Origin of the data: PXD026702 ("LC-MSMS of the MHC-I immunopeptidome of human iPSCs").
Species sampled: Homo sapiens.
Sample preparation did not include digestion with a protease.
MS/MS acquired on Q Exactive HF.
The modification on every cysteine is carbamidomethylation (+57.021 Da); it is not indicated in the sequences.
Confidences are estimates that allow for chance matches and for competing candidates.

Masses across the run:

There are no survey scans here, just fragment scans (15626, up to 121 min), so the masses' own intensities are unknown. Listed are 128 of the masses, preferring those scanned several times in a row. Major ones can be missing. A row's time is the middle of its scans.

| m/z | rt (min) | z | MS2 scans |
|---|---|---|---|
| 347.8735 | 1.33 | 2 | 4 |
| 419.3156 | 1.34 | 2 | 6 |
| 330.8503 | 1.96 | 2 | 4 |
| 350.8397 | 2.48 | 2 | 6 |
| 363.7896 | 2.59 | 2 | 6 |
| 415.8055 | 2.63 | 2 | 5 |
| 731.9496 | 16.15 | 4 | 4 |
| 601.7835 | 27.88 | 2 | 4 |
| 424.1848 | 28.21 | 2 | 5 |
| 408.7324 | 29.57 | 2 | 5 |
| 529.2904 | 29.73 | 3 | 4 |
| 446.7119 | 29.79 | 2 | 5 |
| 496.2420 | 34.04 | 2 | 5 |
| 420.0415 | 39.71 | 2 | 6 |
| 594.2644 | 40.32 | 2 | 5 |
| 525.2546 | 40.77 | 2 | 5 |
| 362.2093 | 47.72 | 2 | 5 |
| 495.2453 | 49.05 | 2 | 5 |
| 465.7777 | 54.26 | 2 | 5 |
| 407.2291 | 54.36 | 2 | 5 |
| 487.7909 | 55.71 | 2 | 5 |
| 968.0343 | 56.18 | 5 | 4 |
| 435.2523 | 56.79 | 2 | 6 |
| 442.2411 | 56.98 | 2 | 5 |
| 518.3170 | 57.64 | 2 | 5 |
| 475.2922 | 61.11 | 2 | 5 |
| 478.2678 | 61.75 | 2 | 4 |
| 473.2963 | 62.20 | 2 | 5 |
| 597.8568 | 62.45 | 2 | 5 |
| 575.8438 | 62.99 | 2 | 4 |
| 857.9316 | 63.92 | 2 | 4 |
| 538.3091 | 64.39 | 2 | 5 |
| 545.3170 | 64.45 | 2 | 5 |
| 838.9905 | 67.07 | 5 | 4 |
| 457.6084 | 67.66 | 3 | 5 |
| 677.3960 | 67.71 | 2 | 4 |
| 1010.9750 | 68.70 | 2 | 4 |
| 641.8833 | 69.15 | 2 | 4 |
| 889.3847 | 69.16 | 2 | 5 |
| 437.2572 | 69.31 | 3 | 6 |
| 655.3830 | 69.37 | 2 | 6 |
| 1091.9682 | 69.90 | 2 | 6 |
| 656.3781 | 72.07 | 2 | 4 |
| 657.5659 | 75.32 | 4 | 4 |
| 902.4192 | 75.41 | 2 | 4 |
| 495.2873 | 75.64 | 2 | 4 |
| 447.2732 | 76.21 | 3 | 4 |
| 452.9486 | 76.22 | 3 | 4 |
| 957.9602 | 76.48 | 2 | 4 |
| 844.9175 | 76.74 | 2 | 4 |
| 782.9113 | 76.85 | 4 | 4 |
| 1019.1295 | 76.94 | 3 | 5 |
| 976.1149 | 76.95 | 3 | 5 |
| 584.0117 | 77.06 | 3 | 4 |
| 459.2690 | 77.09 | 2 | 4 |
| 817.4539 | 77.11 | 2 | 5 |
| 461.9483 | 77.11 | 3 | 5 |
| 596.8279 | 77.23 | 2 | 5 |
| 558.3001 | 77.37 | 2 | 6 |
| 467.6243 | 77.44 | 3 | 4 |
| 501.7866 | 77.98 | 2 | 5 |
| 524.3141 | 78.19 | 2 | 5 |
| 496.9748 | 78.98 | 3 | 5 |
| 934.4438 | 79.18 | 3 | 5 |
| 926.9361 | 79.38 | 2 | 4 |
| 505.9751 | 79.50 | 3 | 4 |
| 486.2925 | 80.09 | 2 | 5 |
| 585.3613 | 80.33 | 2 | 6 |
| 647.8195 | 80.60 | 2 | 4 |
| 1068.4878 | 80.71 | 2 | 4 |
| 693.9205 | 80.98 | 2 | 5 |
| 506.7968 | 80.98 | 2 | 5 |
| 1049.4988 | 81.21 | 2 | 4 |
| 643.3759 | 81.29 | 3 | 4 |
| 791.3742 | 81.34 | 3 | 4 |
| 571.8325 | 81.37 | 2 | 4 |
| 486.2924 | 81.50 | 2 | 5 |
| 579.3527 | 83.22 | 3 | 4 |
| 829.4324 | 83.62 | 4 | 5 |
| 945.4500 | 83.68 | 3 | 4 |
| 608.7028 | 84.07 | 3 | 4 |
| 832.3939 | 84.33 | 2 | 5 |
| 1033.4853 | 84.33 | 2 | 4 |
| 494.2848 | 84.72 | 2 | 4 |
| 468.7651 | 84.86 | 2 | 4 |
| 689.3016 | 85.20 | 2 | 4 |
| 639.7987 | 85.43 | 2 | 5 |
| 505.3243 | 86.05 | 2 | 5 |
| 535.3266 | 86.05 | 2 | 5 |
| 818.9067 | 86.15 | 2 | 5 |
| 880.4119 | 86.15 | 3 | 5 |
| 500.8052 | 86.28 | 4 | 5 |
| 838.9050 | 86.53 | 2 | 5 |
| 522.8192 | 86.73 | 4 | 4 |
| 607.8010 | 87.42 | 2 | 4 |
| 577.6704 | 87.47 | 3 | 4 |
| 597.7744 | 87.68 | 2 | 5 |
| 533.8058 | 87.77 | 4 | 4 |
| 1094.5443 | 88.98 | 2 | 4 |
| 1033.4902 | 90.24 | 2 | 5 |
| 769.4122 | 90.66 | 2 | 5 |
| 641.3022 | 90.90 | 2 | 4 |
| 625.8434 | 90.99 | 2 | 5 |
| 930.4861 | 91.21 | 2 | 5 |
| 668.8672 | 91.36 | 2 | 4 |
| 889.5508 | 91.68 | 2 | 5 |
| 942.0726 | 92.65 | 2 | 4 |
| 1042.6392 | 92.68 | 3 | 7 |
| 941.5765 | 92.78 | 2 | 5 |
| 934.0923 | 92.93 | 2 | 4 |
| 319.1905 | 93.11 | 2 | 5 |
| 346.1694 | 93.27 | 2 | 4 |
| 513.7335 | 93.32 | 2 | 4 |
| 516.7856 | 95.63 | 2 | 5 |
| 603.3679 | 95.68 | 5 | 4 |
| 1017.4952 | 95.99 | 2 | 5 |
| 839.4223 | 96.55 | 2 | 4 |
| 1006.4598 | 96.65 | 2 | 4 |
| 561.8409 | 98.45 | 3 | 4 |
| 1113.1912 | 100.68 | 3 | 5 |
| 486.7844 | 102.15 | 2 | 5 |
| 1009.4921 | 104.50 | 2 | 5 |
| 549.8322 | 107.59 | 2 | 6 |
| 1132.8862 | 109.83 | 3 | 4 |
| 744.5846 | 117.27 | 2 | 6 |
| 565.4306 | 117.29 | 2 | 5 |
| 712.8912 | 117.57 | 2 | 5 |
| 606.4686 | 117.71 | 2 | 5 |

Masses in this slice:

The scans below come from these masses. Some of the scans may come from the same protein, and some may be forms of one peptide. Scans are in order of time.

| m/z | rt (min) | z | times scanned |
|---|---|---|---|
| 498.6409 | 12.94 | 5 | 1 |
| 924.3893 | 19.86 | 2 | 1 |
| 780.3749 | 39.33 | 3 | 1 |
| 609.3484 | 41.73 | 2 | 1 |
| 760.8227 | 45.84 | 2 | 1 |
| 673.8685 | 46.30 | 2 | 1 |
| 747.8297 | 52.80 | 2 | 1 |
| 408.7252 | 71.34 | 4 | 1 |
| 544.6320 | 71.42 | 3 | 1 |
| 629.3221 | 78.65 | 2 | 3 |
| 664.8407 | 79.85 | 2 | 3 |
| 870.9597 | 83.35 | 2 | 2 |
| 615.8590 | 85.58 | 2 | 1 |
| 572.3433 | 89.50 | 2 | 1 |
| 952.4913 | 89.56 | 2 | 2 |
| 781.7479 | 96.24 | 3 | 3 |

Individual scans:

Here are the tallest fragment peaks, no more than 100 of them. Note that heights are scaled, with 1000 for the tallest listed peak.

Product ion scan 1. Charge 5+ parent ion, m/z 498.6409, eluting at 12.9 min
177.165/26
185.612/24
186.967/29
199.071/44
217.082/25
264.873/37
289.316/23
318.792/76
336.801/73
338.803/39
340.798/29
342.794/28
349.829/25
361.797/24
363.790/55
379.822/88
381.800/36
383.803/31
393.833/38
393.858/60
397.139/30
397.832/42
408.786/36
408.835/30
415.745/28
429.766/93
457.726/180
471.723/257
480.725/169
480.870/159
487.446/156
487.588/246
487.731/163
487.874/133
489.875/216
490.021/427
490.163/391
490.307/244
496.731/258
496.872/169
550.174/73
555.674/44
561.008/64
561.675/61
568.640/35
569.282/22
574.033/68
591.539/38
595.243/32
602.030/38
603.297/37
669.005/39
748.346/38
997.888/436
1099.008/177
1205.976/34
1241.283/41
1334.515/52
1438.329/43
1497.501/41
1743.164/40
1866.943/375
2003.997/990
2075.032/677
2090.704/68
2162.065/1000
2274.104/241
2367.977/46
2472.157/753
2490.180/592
Assignment: [Gln->pyro-Glu]-QSESAHGRTGPSTGGRQRSRHEQ
Match confidence: good, 90%
Other possibilities: none
Source protein: Filaggrin (FLG, P20930)
Peak annotations:
* 2162.065 = y20
* 2003.997 = y18
* 2075.032 = y19
* 1866.943 = y17
* 199.071 = b2
* 397.139 = b4-H2O
* 569.282 = y4

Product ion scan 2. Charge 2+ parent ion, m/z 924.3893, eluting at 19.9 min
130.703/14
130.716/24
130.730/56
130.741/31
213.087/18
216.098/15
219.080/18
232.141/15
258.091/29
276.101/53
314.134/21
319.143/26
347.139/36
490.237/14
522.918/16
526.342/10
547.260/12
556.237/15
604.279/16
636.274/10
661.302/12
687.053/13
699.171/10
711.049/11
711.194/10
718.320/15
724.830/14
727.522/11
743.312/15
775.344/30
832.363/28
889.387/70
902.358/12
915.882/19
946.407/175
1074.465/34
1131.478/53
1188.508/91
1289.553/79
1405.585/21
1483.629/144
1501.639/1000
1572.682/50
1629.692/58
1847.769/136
Assignment: MSGAPDTGGQGGGGGGGGGGGSGR
Match confidence: firm, 99%
Other possibilities: none
Source protein: ER membrane protein complex subunit 10 (EMC10, Q5UCC4)
Peak annotations:
* 1501.639 = y20
* 946.407 = y14
* 1483.629 = y20-H2O
* 1847.769 = precursor
* 1188.508 = y17
* 1289.553 = y18
* 889.387 = y13
* 1629.692 = y22
* 1131.478 = y16
* 276.101 = b3
* 1572.682 = y21
* 347.139 = b4
* 1074.465 = y15
* 775.344 = y11
* 258.091 = b3-H2O
* 832.363 = y12
* 319.143 = a4
* 314.134 = int PDT
* 915.882 = precursor-NH3(2+)
* 219.080 = b2
* 213.087 = int PD
* 604.279 = y8
* 718.320 = y10
* 216.098 = int SGA
* 556.237 = int PDTGGQ
* 232.141 = y2
* 490.237 = y6
* 547.260 = y7
* 661.302 = y9
* 636.274 = y18-H2O(2+)

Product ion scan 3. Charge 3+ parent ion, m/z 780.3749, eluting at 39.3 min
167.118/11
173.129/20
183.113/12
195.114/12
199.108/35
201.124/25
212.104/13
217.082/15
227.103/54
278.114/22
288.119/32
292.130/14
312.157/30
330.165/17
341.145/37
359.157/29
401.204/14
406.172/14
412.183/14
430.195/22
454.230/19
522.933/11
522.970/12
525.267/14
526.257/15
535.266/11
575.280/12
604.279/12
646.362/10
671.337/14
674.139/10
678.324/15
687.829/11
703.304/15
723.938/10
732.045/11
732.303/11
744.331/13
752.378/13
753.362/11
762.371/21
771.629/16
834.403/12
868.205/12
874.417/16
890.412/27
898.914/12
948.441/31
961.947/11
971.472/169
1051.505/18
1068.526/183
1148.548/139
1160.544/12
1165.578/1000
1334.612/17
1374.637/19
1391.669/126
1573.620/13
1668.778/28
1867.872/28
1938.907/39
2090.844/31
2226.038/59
Assignment: ISEAAAQYNPEPPPPRTHYSN
Match confidence: firm, 99%
Other possibilities: none
Source protein: Calpain small subunit 1 (CAPNS1, P04632)
Peak annotations:
* 1165.578 = y10
* 1068.526 = y9
* 971.472 = y8
* 1148.548 = y10-NH3
* 1391.669 = y12
* 2226.038 = y20
* 227.103 = int PE
* 1938.907 = y17
* 341.145 = int NPE
* 199.108 = int PE-CO
* 288.119 = int SEA
* 948.441 = b9
* 312.157 = b3-H2O
* 359.157 = int SEAA
* 1867.872 = y16
* 1668.778 = y14
* 890.412 = y15-NH3(2+)
* 201.124 = b2
* 278.114 = int YN
* 173.129 = a2
* 454.230 = b5-H2O
* 1374.637 = y12-NH3
* 1051.505 = y9-NH3
* 330.165 = b3
* 874.417 = y7
* 526.257 = y9-NH3(2+)
* 217.082 = int SE
* 406.172 = int QYN
* 671.337 = b7
* 292.130 = int QY
* 525.267 = b6-H2O
* 401.204 = b4
* 212.104 = int NP
* 834.403 = b8
* 195.114 = int PP
* 183.113 = b2-H2O
* 898.914 = y15(2+)
* 687.829 = y12-NH3(2+)
* 167.118 = int PP-CO
* 753.362 = y13(2+)

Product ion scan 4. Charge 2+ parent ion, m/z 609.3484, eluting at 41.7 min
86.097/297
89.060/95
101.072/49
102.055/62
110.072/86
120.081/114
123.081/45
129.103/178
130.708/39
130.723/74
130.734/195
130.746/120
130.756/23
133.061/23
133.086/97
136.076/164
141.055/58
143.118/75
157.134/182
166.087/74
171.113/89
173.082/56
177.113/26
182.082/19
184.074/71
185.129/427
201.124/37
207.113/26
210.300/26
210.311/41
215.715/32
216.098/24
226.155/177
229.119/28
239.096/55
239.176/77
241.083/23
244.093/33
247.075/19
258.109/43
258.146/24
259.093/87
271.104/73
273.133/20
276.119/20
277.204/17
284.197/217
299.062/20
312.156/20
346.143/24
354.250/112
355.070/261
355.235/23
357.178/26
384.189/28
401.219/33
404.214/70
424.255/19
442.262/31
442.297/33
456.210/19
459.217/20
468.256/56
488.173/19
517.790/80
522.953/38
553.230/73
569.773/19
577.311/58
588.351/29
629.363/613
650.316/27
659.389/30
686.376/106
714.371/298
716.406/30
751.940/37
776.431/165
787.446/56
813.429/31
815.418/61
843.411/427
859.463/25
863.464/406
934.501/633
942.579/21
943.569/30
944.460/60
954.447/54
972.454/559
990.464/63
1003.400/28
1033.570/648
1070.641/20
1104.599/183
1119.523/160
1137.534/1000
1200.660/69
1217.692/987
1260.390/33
Assignment: LAVASFPKKQE
Match confidence: firm, 99%
Other possibilities: none
Source protein: Cytochrome c oxidase subunit 7A2, mitochondrial (COX7A2, P14406)
Peak annotations:
* 1217.692 = precursor
* 1033.570 = y9
* 934.501 = y8
* 629.363 = y5
* 185.129 = b2
* 863.464 = y7
* 86.097 = immonium L/I
* 284.197 = b3
* 1104.599 = y10
* 157.134 = a2
* 776.431 = y6
* 120.081 = immonium F
* 354.250 = int PKK
* 259.093 = y2-NH3
* 404.214 = y3
* 102.055 = immonium E
* 101.072 = immonium Q
* 258.109 = y2-H2O
* 258.146 = int VAS
* 355.235 = b4
* 942.579 = b9
* 276.119 = y2
* 1070.641 = b10
* 424.255 = b5-H2O

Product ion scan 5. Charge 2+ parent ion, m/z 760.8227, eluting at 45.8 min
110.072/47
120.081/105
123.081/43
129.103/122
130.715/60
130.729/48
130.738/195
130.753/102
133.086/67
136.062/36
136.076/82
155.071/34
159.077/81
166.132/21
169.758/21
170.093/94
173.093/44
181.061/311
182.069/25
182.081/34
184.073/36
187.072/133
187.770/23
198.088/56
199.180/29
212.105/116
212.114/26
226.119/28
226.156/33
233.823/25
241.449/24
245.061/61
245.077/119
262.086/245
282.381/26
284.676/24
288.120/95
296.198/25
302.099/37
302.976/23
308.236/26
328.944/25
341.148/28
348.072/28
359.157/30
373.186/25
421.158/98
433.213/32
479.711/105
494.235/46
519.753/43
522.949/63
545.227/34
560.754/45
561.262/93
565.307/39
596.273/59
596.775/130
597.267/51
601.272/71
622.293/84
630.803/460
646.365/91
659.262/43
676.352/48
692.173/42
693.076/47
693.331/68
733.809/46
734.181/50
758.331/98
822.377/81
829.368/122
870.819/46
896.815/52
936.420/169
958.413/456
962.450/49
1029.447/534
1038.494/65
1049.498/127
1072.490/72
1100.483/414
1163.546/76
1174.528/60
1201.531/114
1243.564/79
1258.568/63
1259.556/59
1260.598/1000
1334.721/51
Assignment: [Acetyl]-SDEREVAEAATGED
Match confidence: firm, 99%
Other possibilities: none
Source protein: Synaptic vesicle membrane protein VAT-1 homolog (VAT1, Q99536)
Peak annotations:
* 1029.447 = b9
* 958.413 = b8
* 1100.483 = b10
* 829.368 = b7
* 245.077 = b2
* 1201.531 = b11
* 479.711 = b8(2+)
* 758.331 = b6
* 421.158 = y4
* 288.120 = int TGE
* 1072.490 = a10
* 601.272 = b11(2+)
* 1258.568 = b12
* 1259.556 = y12-NH3
* 659.262 = b5
* 302.099 = y3-H2O
* 545.227 = y6-H2O
* 359.157 = int ATGE

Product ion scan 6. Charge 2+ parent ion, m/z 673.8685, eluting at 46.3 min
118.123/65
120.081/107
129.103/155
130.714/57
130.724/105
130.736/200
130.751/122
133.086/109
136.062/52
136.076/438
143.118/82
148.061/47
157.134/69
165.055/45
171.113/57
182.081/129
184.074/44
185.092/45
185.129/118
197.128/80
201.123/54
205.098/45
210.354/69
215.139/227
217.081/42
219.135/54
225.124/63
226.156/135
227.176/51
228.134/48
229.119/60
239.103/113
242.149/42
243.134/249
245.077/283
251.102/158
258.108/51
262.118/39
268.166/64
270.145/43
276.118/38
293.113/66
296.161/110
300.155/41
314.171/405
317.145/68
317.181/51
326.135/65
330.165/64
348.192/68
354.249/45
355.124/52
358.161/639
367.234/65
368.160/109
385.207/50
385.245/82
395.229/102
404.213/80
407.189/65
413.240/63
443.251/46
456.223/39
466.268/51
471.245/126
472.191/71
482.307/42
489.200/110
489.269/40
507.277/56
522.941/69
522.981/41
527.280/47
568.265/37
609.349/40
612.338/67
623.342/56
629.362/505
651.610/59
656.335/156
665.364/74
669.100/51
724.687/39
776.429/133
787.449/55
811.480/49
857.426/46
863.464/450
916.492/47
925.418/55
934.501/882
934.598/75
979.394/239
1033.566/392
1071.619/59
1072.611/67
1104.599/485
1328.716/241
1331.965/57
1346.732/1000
Compared with scan 4, this peptide measures about 129.04 Da heavier. Recurring here: scan 4's y2, y3, y5, y6, y7, y8, y9 and y10. Shifted by that mass: scan 4's b2 to 314.171 (b3 here), b3 to 413.240 (b4 here), b9 to 1071.619 (b10 here).
Assignment: ELAVASFPKKQE
Match confidence: firm, 99%
Other possibilities: none
Source protein: Cytochrome c oxidase subunit 7A2, mitochondrial (COX7A2, P14406)
Peak annotations:
* 1346.732 = precursor
* 934.501 = y8
* 629.362 = y5
* 1104.599 = y10
* 863.464 = y7
* 314.171 = b3
* 1033.566 = y9
* 243.134 = b2
* 215.139 = a2
* 776.429 = y6
* 296.161 = b3-H2O
* 120.081 = immonium F
* 395.229 = b4-H2O
* 385.245 = a4
* 404.213 = y3
* 665.364 = precursor-NH3(2+)
* 612.338 = y5-NH3
* 413.240 = b4
* 225.124 = b2-H2O
* 1071.619 = b10
* 258.108 = y2-H2O
* 466.268 = b5-H2O
* 148.061 = y1
* 916.492 = y8-H2O
* 354.249 = int PKK
* 242.149 = int AVA
* 482.307 = int PKKQ
* 609.349 = y11(2+)
* 276.118 = y2

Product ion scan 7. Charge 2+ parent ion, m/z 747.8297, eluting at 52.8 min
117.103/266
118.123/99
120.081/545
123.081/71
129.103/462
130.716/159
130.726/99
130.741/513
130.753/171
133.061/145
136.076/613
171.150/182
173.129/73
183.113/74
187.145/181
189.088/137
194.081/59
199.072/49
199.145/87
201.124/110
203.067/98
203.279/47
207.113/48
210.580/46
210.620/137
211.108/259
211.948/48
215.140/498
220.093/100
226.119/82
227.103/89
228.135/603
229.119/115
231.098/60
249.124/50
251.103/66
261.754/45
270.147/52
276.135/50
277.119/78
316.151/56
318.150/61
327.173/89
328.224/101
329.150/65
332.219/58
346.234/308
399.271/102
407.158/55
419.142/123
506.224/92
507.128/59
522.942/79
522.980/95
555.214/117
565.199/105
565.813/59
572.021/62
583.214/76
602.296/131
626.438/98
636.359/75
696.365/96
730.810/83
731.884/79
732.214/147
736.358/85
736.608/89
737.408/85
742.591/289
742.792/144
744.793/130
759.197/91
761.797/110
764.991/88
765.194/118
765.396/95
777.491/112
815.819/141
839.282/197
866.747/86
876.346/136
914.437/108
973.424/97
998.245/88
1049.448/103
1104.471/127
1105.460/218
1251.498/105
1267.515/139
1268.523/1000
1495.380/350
Assignment: VQYDLGEHGFESN
Match confidence: firm, 99%
Other possibilities: none
Source protein: Zinc finger and BTB domain-containing protein 44 (ZBTB44, Q8NCP5)
Peak annotations:
* 136.076 = immonium Y
* 228.135 = b2
* 120.081 = immonium F
* 211.108 = b2-NH3
* 133.061 = y1
* 1267.515 = y11
* 876.346 = y8
* 1104.471 = y10
* 220.093 = y2
* 203.067 = y2-NH3
* 506.224 = b4
* 407.158 = int QYD

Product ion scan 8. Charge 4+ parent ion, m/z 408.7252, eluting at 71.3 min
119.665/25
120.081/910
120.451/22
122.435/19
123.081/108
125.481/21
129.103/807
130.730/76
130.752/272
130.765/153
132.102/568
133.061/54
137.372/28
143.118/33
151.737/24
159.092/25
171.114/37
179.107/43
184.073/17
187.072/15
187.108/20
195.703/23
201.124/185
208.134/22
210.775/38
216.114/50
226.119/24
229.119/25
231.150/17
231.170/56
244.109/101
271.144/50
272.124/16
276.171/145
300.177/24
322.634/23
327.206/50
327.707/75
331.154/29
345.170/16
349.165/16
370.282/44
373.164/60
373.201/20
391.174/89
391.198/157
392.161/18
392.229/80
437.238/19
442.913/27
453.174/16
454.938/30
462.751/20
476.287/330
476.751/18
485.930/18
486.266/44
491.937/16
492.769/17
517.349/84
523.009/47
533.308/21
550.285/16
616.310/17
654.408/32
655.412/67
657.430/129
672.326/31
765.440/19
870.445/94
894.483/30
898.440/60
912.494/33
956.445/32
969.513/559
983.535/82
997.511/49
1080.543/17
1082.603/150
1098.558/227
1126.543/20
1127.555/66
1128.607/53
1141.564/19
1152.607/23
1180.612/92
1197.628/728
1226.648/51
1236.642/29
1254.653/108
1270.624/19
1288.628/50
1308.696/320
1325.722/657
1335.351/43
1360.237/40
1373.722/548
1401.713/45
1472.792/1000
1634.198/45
Assignment: FKDLGEEHFKGLVL
Match confidence: firm, 99%
Other possibilities: none
Source protein: Albumin (ALB, P02769, Bos taurus), a common contaminant
Peak annotations:
* 120.081 = immonium F
* 132.102 = y1
* 1373.722 = a12
* 391.198 = b3
* 276.171 = b2
* 231.170 = y2
* 1128.607 = y10
* 1288.628 = b11
* 1401.713 = b12
* 956.445 = b8
* 1270.624 = b11-H2O
* 616.310 = b10(2+)

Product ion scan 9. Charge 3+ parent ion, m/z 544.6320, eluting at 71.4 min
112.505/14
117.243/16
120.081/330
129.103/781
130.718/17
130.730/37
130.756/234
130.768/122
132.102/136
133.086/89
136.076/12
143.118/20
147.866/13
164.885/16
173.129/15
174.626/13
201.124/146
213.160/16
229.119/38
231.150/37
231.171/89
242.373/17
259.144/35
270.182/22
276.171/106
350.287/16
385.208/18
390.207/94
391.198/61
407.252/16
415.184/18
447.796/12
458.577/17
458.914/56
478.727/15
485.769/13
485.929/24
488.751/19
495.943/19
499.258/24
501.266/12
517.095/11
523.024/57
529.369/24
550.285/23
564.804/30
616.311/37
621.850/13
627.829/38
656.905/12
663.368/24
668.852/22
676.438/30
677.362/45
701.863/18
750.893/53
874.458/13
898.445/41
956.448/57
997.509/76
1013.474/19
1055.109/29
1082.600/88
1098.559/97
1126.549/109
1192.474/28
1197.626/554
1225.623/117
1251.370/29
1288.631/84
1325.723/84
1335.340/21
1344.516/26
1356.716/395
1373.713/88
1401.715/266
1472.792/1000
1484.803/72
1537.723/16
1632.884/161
The same neutral mass as scan 8, in a different charge state and at about the same time. The peaks in common include that scan's b2, b3, b8, b10(2+), b11, b12, y1 and y2.
Assignment: FKDLGEEHFKGLVL
Match confidence: firm, 99%
Other possibilities: none
Source protein: Albumin (ALB, P02769, Bos taurus), a common contaminant
Peak annotations:
* 1356.716 = y12
* 120.081 = immonium F
* 1401.715 = b12
* 132.102 = y1
* 276.171 = b2
* 231.171 = y2
* 1373.713 = a12
* 1288.631 = b11
* 1484.803 = y13
* 391.198 = b3
* 956.448 = b8
* 750.893 = b13(2+)
* 616.311 = b10(2+)
* 259.144 = b2-NH3
* 676.438 = y6
* 564.804 = y10(2+)
* 529.369 = y5
* 270.182 = int GLV
* 415.184 = int DLGE
* 407.252 = y7(2+)
* 213.160 = y2-H2O
* 478.727 = b8(2+)

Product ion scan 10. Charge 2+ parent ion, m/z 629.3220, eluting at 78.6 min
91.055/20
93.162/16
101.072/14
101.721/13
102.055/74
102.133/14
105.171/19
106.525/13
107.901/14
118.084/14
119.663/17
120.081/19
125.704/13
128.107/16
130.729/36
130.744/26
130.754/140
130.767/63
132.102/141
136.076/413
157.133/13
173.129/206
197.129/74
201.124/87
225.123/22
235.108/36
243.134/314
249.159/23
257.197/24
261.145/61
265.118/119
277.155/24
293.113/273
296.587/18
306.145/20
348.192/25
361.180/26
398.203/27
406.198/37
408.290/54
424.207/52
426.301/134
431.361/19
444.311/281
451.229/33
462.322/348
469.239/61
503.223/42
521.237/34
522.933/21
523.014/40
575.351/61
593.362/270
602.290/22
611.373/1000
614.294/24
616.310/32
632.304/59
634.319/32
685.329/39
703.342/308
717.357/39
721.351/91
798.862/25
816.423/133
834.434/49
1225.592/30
Assignment: TVGGTAYAIYEL
Match confidence: good, 90%
Other possibilities: none
Source protein: Cytochrome c oxidase subunit 7A2, mitochondrial (COX7A2, P14406)
Peak annotations:
* 136.076 = immonium Y
* 243.134 = y2-H2O
* 703.342 = b8-H2O
* 173.129 = a2
* 132.102 = y1
* 816.423 = b9-H2O
* 721.351 = b8
* 201.124 = b2
* 102.055 = immonium E
* 261.145 = y2
* 469.239 = b6-H2O
* 632.304 = b7-H2O
* 424.207 = y3
* 834.434 = b9
* 406.198 = y3-H2O
* 398.203 = b5-H2O
* 348.192 = int YAI
* 306.145 = int AYA

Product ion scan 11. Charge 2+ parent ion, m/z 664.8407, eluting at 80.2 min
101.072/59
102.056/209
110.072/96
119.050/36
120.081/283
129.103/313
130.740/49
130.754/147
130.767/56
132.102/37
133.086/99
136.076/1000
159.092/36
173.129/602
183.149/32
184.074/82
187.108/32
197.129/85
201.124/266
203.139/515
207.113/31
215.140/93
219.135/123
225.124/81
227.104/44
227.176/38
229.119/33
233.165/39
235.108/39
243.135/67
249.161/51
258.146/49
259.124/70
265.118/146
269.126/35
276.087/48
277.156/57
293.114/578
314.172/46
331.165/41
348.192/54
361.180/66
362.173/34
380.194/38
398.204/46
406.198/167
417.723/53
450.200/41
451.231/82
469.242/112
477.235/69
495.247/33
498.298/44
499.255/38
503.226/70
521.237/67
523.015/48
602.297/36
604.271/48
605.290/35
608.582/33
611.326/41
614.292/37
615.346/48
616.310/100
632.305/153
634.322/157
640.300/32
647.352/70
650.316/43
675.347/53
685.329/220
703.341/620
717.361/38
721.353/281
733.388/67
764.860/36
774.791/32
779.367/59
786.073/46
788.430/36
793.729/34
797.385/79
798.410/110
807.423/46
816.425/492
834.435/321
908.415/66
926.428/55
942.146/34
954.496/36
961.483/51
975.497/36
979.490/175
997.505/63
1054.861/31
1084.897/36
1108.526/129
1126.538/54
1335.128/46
Against scan 10, the neutral mass is about 71.04 Da heavier. Shared peaks include that scan's b2, b8 and b9. Shifted by that mass: scan 10's y1 to 203.139 (y2 here), y3 to 495.247 (y4 here).
Assignment: TVGGTAYAIYELA
Match confidence: firm, 99%
Other possibilities: none
Source protein: Cytochrome c oxidase subunit 7A2, mitochondrial (COX7A2, P14406)
Peak annotations:
* 136.076 = immonium Y
* 703.341 = b8-H2O
* 173.129 = a2
* 293.114 = int YE
* 203.139 = y2
* 816.425 = b9-H2O
* 834.435 = b9
* 721.353 = b8
* 201.124 = b2
* 102.056 = immonium E
* 979.490 = b10-H2O
* 406.198 = int IYE
* 632.305 = b7-H2O
* 265.118 = int YE-CO
* 1108.526 = b11-H2O
* 469.242 = b6-H2O
* 215.140 = int EL-CO
* 225.124 = int EL-H2O
* 477.235 = y4-H2O
* 243.135 = int EL
* 997.505 = b10
* 277.156 = int IY
* 1126.538 = b11
* 348.192 = int YAI
* 249.161 = int IY-CO
* 258.146 = b3
* 398.204 = b5-H2O
* 314.172 = y3-H2O
* 650.316 = b7
* 235.108 = int AY
* 495.247 = y4
* 207.113 = int AY-CO

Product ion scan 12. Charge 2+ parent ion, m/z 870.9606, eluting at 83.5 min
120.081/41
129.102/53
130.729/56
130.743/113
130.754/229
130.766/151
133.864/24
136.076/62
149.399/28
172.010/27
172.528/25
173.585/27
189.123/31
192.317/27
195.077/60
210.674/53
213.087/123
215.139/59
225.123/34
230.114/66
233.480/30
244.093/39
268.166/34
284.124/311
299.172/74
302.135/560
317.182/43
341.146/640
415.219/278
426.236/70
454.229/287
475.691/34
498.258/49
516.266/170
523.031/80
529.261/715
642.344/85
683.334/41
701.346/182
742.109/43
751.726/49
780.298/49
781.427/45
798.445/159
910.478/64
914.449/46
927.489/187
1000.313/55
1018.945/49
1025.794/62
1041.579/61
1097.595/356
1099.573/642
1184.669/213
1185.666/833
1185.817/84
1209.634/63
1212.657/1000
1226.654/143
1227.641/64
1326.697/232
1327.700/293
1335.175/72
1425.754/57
Assignment: [Acetyl]-TSALTQGLERIPDQLG
Match confidence: firm, 99%
Other possibilities: none
Source protein: Ragulator complex protein LAMTOR4 (LAMTOR4, Q0VGL1)
Peak annotations:
* 1212.657 = b11
* 529.261 = y5
* 1099.573 = b10
* 341.146 = int PDQ
* 302.135 = b3
* 1097.595 = y10
* 284.124 = b3-H2O
* 1327.700 = y12 isotope
* 454.229 = int IPDQ
* 415.219 = b4
* 1326.697 = y12
* 1184.669 = a11
* 927.489 = y8
* 701.346 = b7
* 516.266 = b5
* 798.445 = y7
* 213.087 = b2-H2O
* 642.344 = y6
* 299.172 = y3-H2O
* 230.114 = int TQ
* 215.139 = int LT
* 498.258 = b5-H2O
* 781.427 = y7-NH3
* 317.182 = y3
* 683.334 = b7-H2O
* 244.093 = int DQ
* 189.123 = y2

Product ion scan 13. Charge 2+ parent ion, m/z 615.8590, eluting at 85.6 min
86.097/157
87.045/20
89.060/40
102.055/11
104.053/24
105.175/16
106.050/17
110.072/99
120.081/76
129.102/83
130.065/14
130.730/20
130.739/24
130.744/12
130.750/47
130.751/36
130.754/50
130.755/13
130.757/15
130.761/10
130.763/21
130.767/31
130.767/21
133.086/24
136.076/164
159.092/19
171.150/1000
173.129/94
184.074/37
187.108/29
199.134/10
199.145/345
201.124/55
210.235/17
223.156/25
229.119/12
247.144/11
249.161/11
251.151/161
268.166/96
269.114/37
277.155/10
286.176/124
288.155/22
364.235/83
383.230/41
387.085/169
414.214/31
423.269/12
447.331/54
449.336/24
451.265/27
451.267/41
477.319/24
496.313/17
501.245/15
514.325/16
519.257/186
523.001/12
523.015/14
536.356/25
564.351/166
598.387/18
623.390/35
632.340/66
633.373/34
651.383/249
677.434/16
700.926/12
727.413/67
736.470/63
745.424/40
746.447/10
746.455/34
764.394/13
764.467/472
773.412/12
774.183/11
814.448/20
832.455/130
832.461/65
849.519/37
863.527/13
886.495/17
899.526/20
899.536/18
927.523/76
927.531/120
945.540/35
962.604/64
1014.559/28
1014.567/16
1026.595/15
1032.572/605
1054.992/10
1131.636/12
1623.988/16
Assignment: VVSLSLLHLYS
Match confidence: firm, 99%
Other possibilities: none
Source protein: Signal transducer CD24 (CD24, P25063)
Peak annotations:
* 171.150 = a2
* 1032.572 = y9
* 199.145 = b2
* 519.257 = y4
* 136.076 = immonium Y
* 251.151 = int LH
* 86.097 = immonium L/I
* 832.455 = y7
* 286.176 = b3
* 927.531 = y8-H2O
* 110.072 = immonium H
* 268.166 = b3-H2O
* 173.129 = int SL-CO
* 364.235 = int LLH
* 727.413 = y6-H2O
* 632.340 = y5
* 962.604 = b9
* 201.124 = int SL
* 451.267 = int SLLH
* 745.424 = y6
* 269.114 = y2
* 849.519 = b8
* 945.540 = y8
* 414.214 = int HLY
* 187.108 = int VS
* 1014.559 = y9-H2O
* 223.156 = int LH-CO
* 477.319 = int LLHL
* 288.155 = int SLS
* 814.448 = y7-H2O
* 106.050 = y1
* 501.245 = y4-H2O
* 1131.636 = y10
* 249.161 = int LY-CO
* 277.155 = int LY

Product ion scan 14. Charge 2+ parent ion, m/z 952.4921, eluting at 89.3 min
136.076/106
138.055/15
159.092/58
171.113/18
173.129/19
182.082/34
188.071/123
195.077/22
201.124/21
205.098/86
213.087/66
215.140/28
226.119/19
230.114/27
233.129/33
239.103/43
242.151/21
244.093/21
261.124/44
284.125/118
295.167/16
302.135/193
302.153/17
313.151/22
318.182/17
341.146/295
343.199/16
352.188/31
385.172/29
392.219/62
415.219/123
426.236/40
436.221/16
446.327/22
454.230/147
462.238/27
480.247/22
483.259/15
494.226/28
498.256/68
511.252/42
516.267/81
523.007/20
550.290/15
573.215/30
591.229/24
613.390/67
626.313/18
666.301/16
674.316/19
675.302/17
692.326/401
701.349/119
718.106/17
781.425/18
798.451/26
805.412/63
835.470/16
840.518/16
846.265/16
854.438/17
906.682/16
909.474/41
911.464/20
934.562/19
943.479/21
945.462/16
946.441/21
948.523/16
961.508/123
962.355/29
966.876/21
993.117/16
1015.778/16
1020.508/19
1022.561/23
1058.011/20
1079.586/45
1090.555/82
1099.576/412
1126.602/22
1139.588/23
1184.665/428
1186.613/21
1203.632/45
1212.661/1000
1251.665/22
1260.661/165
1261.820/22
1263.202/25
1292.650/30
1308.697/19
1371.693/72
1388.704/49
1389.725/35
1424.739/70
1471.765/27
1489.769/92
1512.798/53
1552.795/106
Relative to scan 12, the neutral mass is about 163.06 Da heavier. The peaks in common include scan 12's b3, b4, b5, b7, b10 and b11. Moved by the same mass: that scan's y2 to 352.188 (y3 here), y3 to 480.247 (y4 here), y5 to 692.326 (y6 here), y6 to 805.412 (y7 here), y7 to 961.508 (y8 here).
Assignment: [Acetyl]-TSALTQGLERIPDQLGY
Match confidence: firm, 99%
Other possibilities: none
Source protein: Ragulator complex protein LAMTOR4 (LAMTOR4, Q0VGL1)
Peak annotations:
* 1212.661 = b11
* 1184.665 = a11
* 1099.576 = b10
* 692.326 = y6
* 341.146 = int PDQ
* 302.135 = b3
* 1260.661 = y11
* 454.230 = int IPDQ
* 415.219 = b4
* 961.508 = y8
* 701.349 = b7
* 284.125 = b3-H2O
* 136.076 = immonium Y
* 1552.795 = b14
* 1489.769 = y13
* 1090.555 = y9
* 516.267 = b5
* 1371.693 = y12-NH3
* 1424.739 = b13
* 498.256 = b5-H2O
* 213.087 = b2-H2O
* 805.412 = y7
* 1388.704 = y12
* 1203.632 = y10
* 239.103 = y2
* 511.252 = int PDQLG
* 182.082 = y1
* 352.188 = y3
* 215.140 = int LT
* 1471.765 = y13-H2O
* 462.238 = y4-H2O
* 230.114 = int TQ
* 480.247 = y4
* 1186.613 = y10-NH3
* 242.151 = int QL
* 244.093 = int DQ
* 943.479 = b9
* 674.316 = y6-H2O
* 626.313 = b6-H2O
* 171.113 = int GL
* 675.302 = y6-NH3
* 343.199 = int LTQ
* 550.290 = b10(2+)

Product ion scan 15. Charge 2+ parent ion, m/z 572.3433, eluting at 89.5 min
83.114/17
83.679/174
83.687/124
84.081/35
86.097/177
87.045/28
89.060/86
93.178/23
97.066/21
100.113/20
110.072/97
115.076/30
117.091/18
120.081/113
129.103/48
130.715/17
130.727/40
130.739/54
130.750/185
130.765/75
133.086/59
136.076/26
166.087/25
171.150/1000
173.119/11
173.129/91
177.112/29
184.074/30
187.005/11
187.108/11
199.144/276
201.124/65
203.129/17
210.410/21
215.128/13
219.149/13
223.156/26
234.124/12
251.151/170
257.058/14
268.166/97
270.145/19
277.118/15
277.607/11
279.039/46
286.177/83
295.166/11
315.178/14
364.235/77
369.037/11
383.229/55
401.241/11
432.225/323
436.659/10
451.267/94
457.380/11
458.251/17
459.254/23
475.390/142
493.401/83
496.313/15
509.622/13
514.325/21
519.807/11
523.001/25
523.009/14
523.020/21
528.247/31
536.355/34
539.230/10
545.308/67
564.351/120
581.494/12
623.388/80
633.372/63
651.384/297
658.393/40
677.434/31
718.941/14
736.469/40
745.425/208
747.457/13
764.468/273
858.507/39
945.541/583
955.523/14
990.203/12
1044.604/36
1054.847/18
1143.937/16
Relative to scan 13, this peptide measures about 87.03 Da lighter. Shared peaks include that scan's b2 and b3. Shifted by that mass: scan 13's y4 to 432.225 (y3 here), y5 to 545.308 (y4 here), y6 to 658.393 (y5 here), y7 to 745.425 (y6 here), y8 to 858.507 (y7 here).
Assignment: VVSLSLLHLY
Match confidence: firm, 99%
Other possibilities: none
Source protein: Signal transducer CD24 (CD24, P25063)
Peak annotations:
* 171.150 = a2
* 945.541 = y8
* 432.225 = y3
* 199.144 = b2
* 745.425 = y6
* 86.097 = immonium L/I
* 251.151 = int LH
* 110.072 = immonium H
* 268.166 = b3-H2O
* 451.267 = int SLLH
* 173.129 = int SL-CO
* 286.177 = b3
* 364.235 = int LLH
* 545.308 = y4
* 201.124 = int SL
* 658.393 = y5
* 858.507 = y7
* 1044.604 = y9
* 223.156 = int LH-CO
* 136.076 = immonium Y
* 401.241 = int SLSL
* 187.108 = int VS
* 295.166 = y2

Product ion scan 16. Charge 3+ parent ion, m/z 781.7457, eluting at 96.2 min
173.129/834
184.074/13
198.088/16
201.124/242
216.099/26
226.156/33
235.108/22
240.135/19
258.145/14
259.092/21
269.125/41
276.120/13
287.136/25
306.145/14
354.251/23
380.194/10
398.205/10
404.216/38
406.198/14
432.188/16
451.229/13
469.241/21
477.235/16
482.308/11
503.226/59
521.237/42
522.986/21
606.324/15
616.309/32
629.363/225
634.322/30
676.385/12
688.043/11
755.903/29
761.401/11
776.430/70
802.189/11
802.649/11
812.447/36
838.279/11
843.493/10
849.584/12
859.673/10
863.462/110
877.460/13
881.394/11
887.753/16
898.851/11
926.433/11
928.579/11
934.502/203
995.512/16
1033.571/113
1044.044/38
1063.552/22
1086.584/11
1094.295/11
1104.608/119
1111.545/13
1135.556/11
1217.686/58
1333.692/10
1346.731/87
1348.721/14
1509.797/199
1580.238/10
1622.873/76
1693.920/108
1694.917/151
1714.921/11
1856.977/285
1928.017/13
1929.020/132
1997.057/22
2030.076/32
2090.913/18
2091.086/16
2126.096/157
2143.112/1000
Against scan 6, this peptide measures about 996.49 Da heavier. The peaks in common include scan 6's y2, y3, y5, y6, y7, y8, y9 and y10.
Assignment: TVGGTAYAIYELAVASFPKKQE
Match confidence: firm, 99%
Other possibilities: none
Source protein: Cytochrome c oxidase subunit 7A2, mitochondrial (COX7A2, P14406)
Peak annotations:
* 2143.112 = y20
* 173.129 = a2
* 1856.977 = y16
* 201.124 = b2
* 629.363 = y5
* 934.502 = y8
* 1509.797 = y13
* 2126.096 = y20-NH3
* 1694.917 = y15 isotope
* 1104.608 = y10
* 1033.571 = y9
* 863.462 = y7
* 1693.920 = y15
* 1346.731 = y12
* 1622.873 = y14
* 776.430 = y6
* 1217.686 = y11
* 404.216 = y3
* 226.156 = int PK
* 216.099 = int GGT
* 287.136 = int GGTA
* 354.251 = int PKK
* 235.108 = int AY
* 1063.552 = y20-NH3(2+)
* 469.241 = b6-H2O
* 259.092 = y2-NH3
* 240.135 = b3-H2O
* 477.235 = int AIYE
* 198.088 = int GGT-H2O
* 306.145 = int AYA
* 406.198 = int IYE
* 258.145 = b3
* 276.120 = y2
* 1928.017 = y17
* 482.308 = int PKKQ
* 398.205 = b5-H2O

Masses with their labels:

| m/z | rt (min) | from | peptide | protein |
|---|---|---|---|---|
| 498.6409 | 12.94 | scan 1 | [Gln->pyro-Glu]-QSESAHGRTGPSTGGRQRSRHEQ | FLG |
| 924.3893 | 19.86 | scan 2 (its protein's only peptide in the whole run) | MSGAPDTGGQGGGGGGGGGGGSGR | EMC10 (rests on one peptide) |
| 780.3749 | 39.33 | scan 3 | ISEAAAQYNPEPPPPRTHYSN | CAPNS1 |
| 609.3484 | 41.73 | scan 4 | LAVASFPKKQE | COX7A2 |
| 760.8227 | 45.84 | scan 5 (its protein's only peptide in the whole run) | [Acetyl]-SDEREVAEAATGED | VAT1 (rests on one peptide) |
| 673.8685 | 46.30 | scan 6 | ELAVASFPKKQE | COX7A2 |
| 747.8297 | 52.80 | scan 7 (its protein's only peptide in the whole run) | VQYDLGEHGFESN | ZBTB44 (rests on one peptide) |
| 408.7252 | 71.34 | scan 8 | FKDLGEEHFKGLVL | ALB of Bos taurus, a contaminant |
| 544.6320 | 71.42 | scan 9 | FKDLGEEHFKGLVL | ALB of Bos taurus, a contaminant |
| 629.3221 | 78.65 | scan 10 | TVGGTAYAIYEL | COX7A2 |
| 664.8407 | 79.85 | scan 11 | TVGGTAYAIYELA | COX7A2 |
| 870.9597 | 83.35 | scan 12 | [Acetyl]-TSALTQGLERIPDQLG | LAMTOR4 |
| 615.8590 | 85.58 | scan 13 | VVSLSLLHLYS | CD24 |
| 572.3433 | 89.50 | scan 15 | VVSLSLLHLY | CD24 |
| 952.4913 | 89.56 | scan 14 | [Acetyl]-TSALTQGLERIPDQLGY | LAMTOR4 |
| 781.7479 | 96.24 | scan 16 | TVGGTAYAIYELAVASFPKKQE | COX7A2 |

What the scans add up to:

- Scans 4, 6, 10, 11 and 16: 5 peptides of Cytochrome c oxidase subunit 7A2, mitochondrial (COX7A2, P14406). These scans cover residues 62-83 of its 83 residues.
- Scans 12 and 14: 2 peptides of Ragulator complex protein LAMTOR4 (LAMTOR4, Q0VGL1). These scans cover residues 2-18 of its 99 residues.
- Scans 13 and 15: 2 peptides of Signal transducer CD24 (CD24, P25063). These scans cover residues 70-80 of its 80 residues.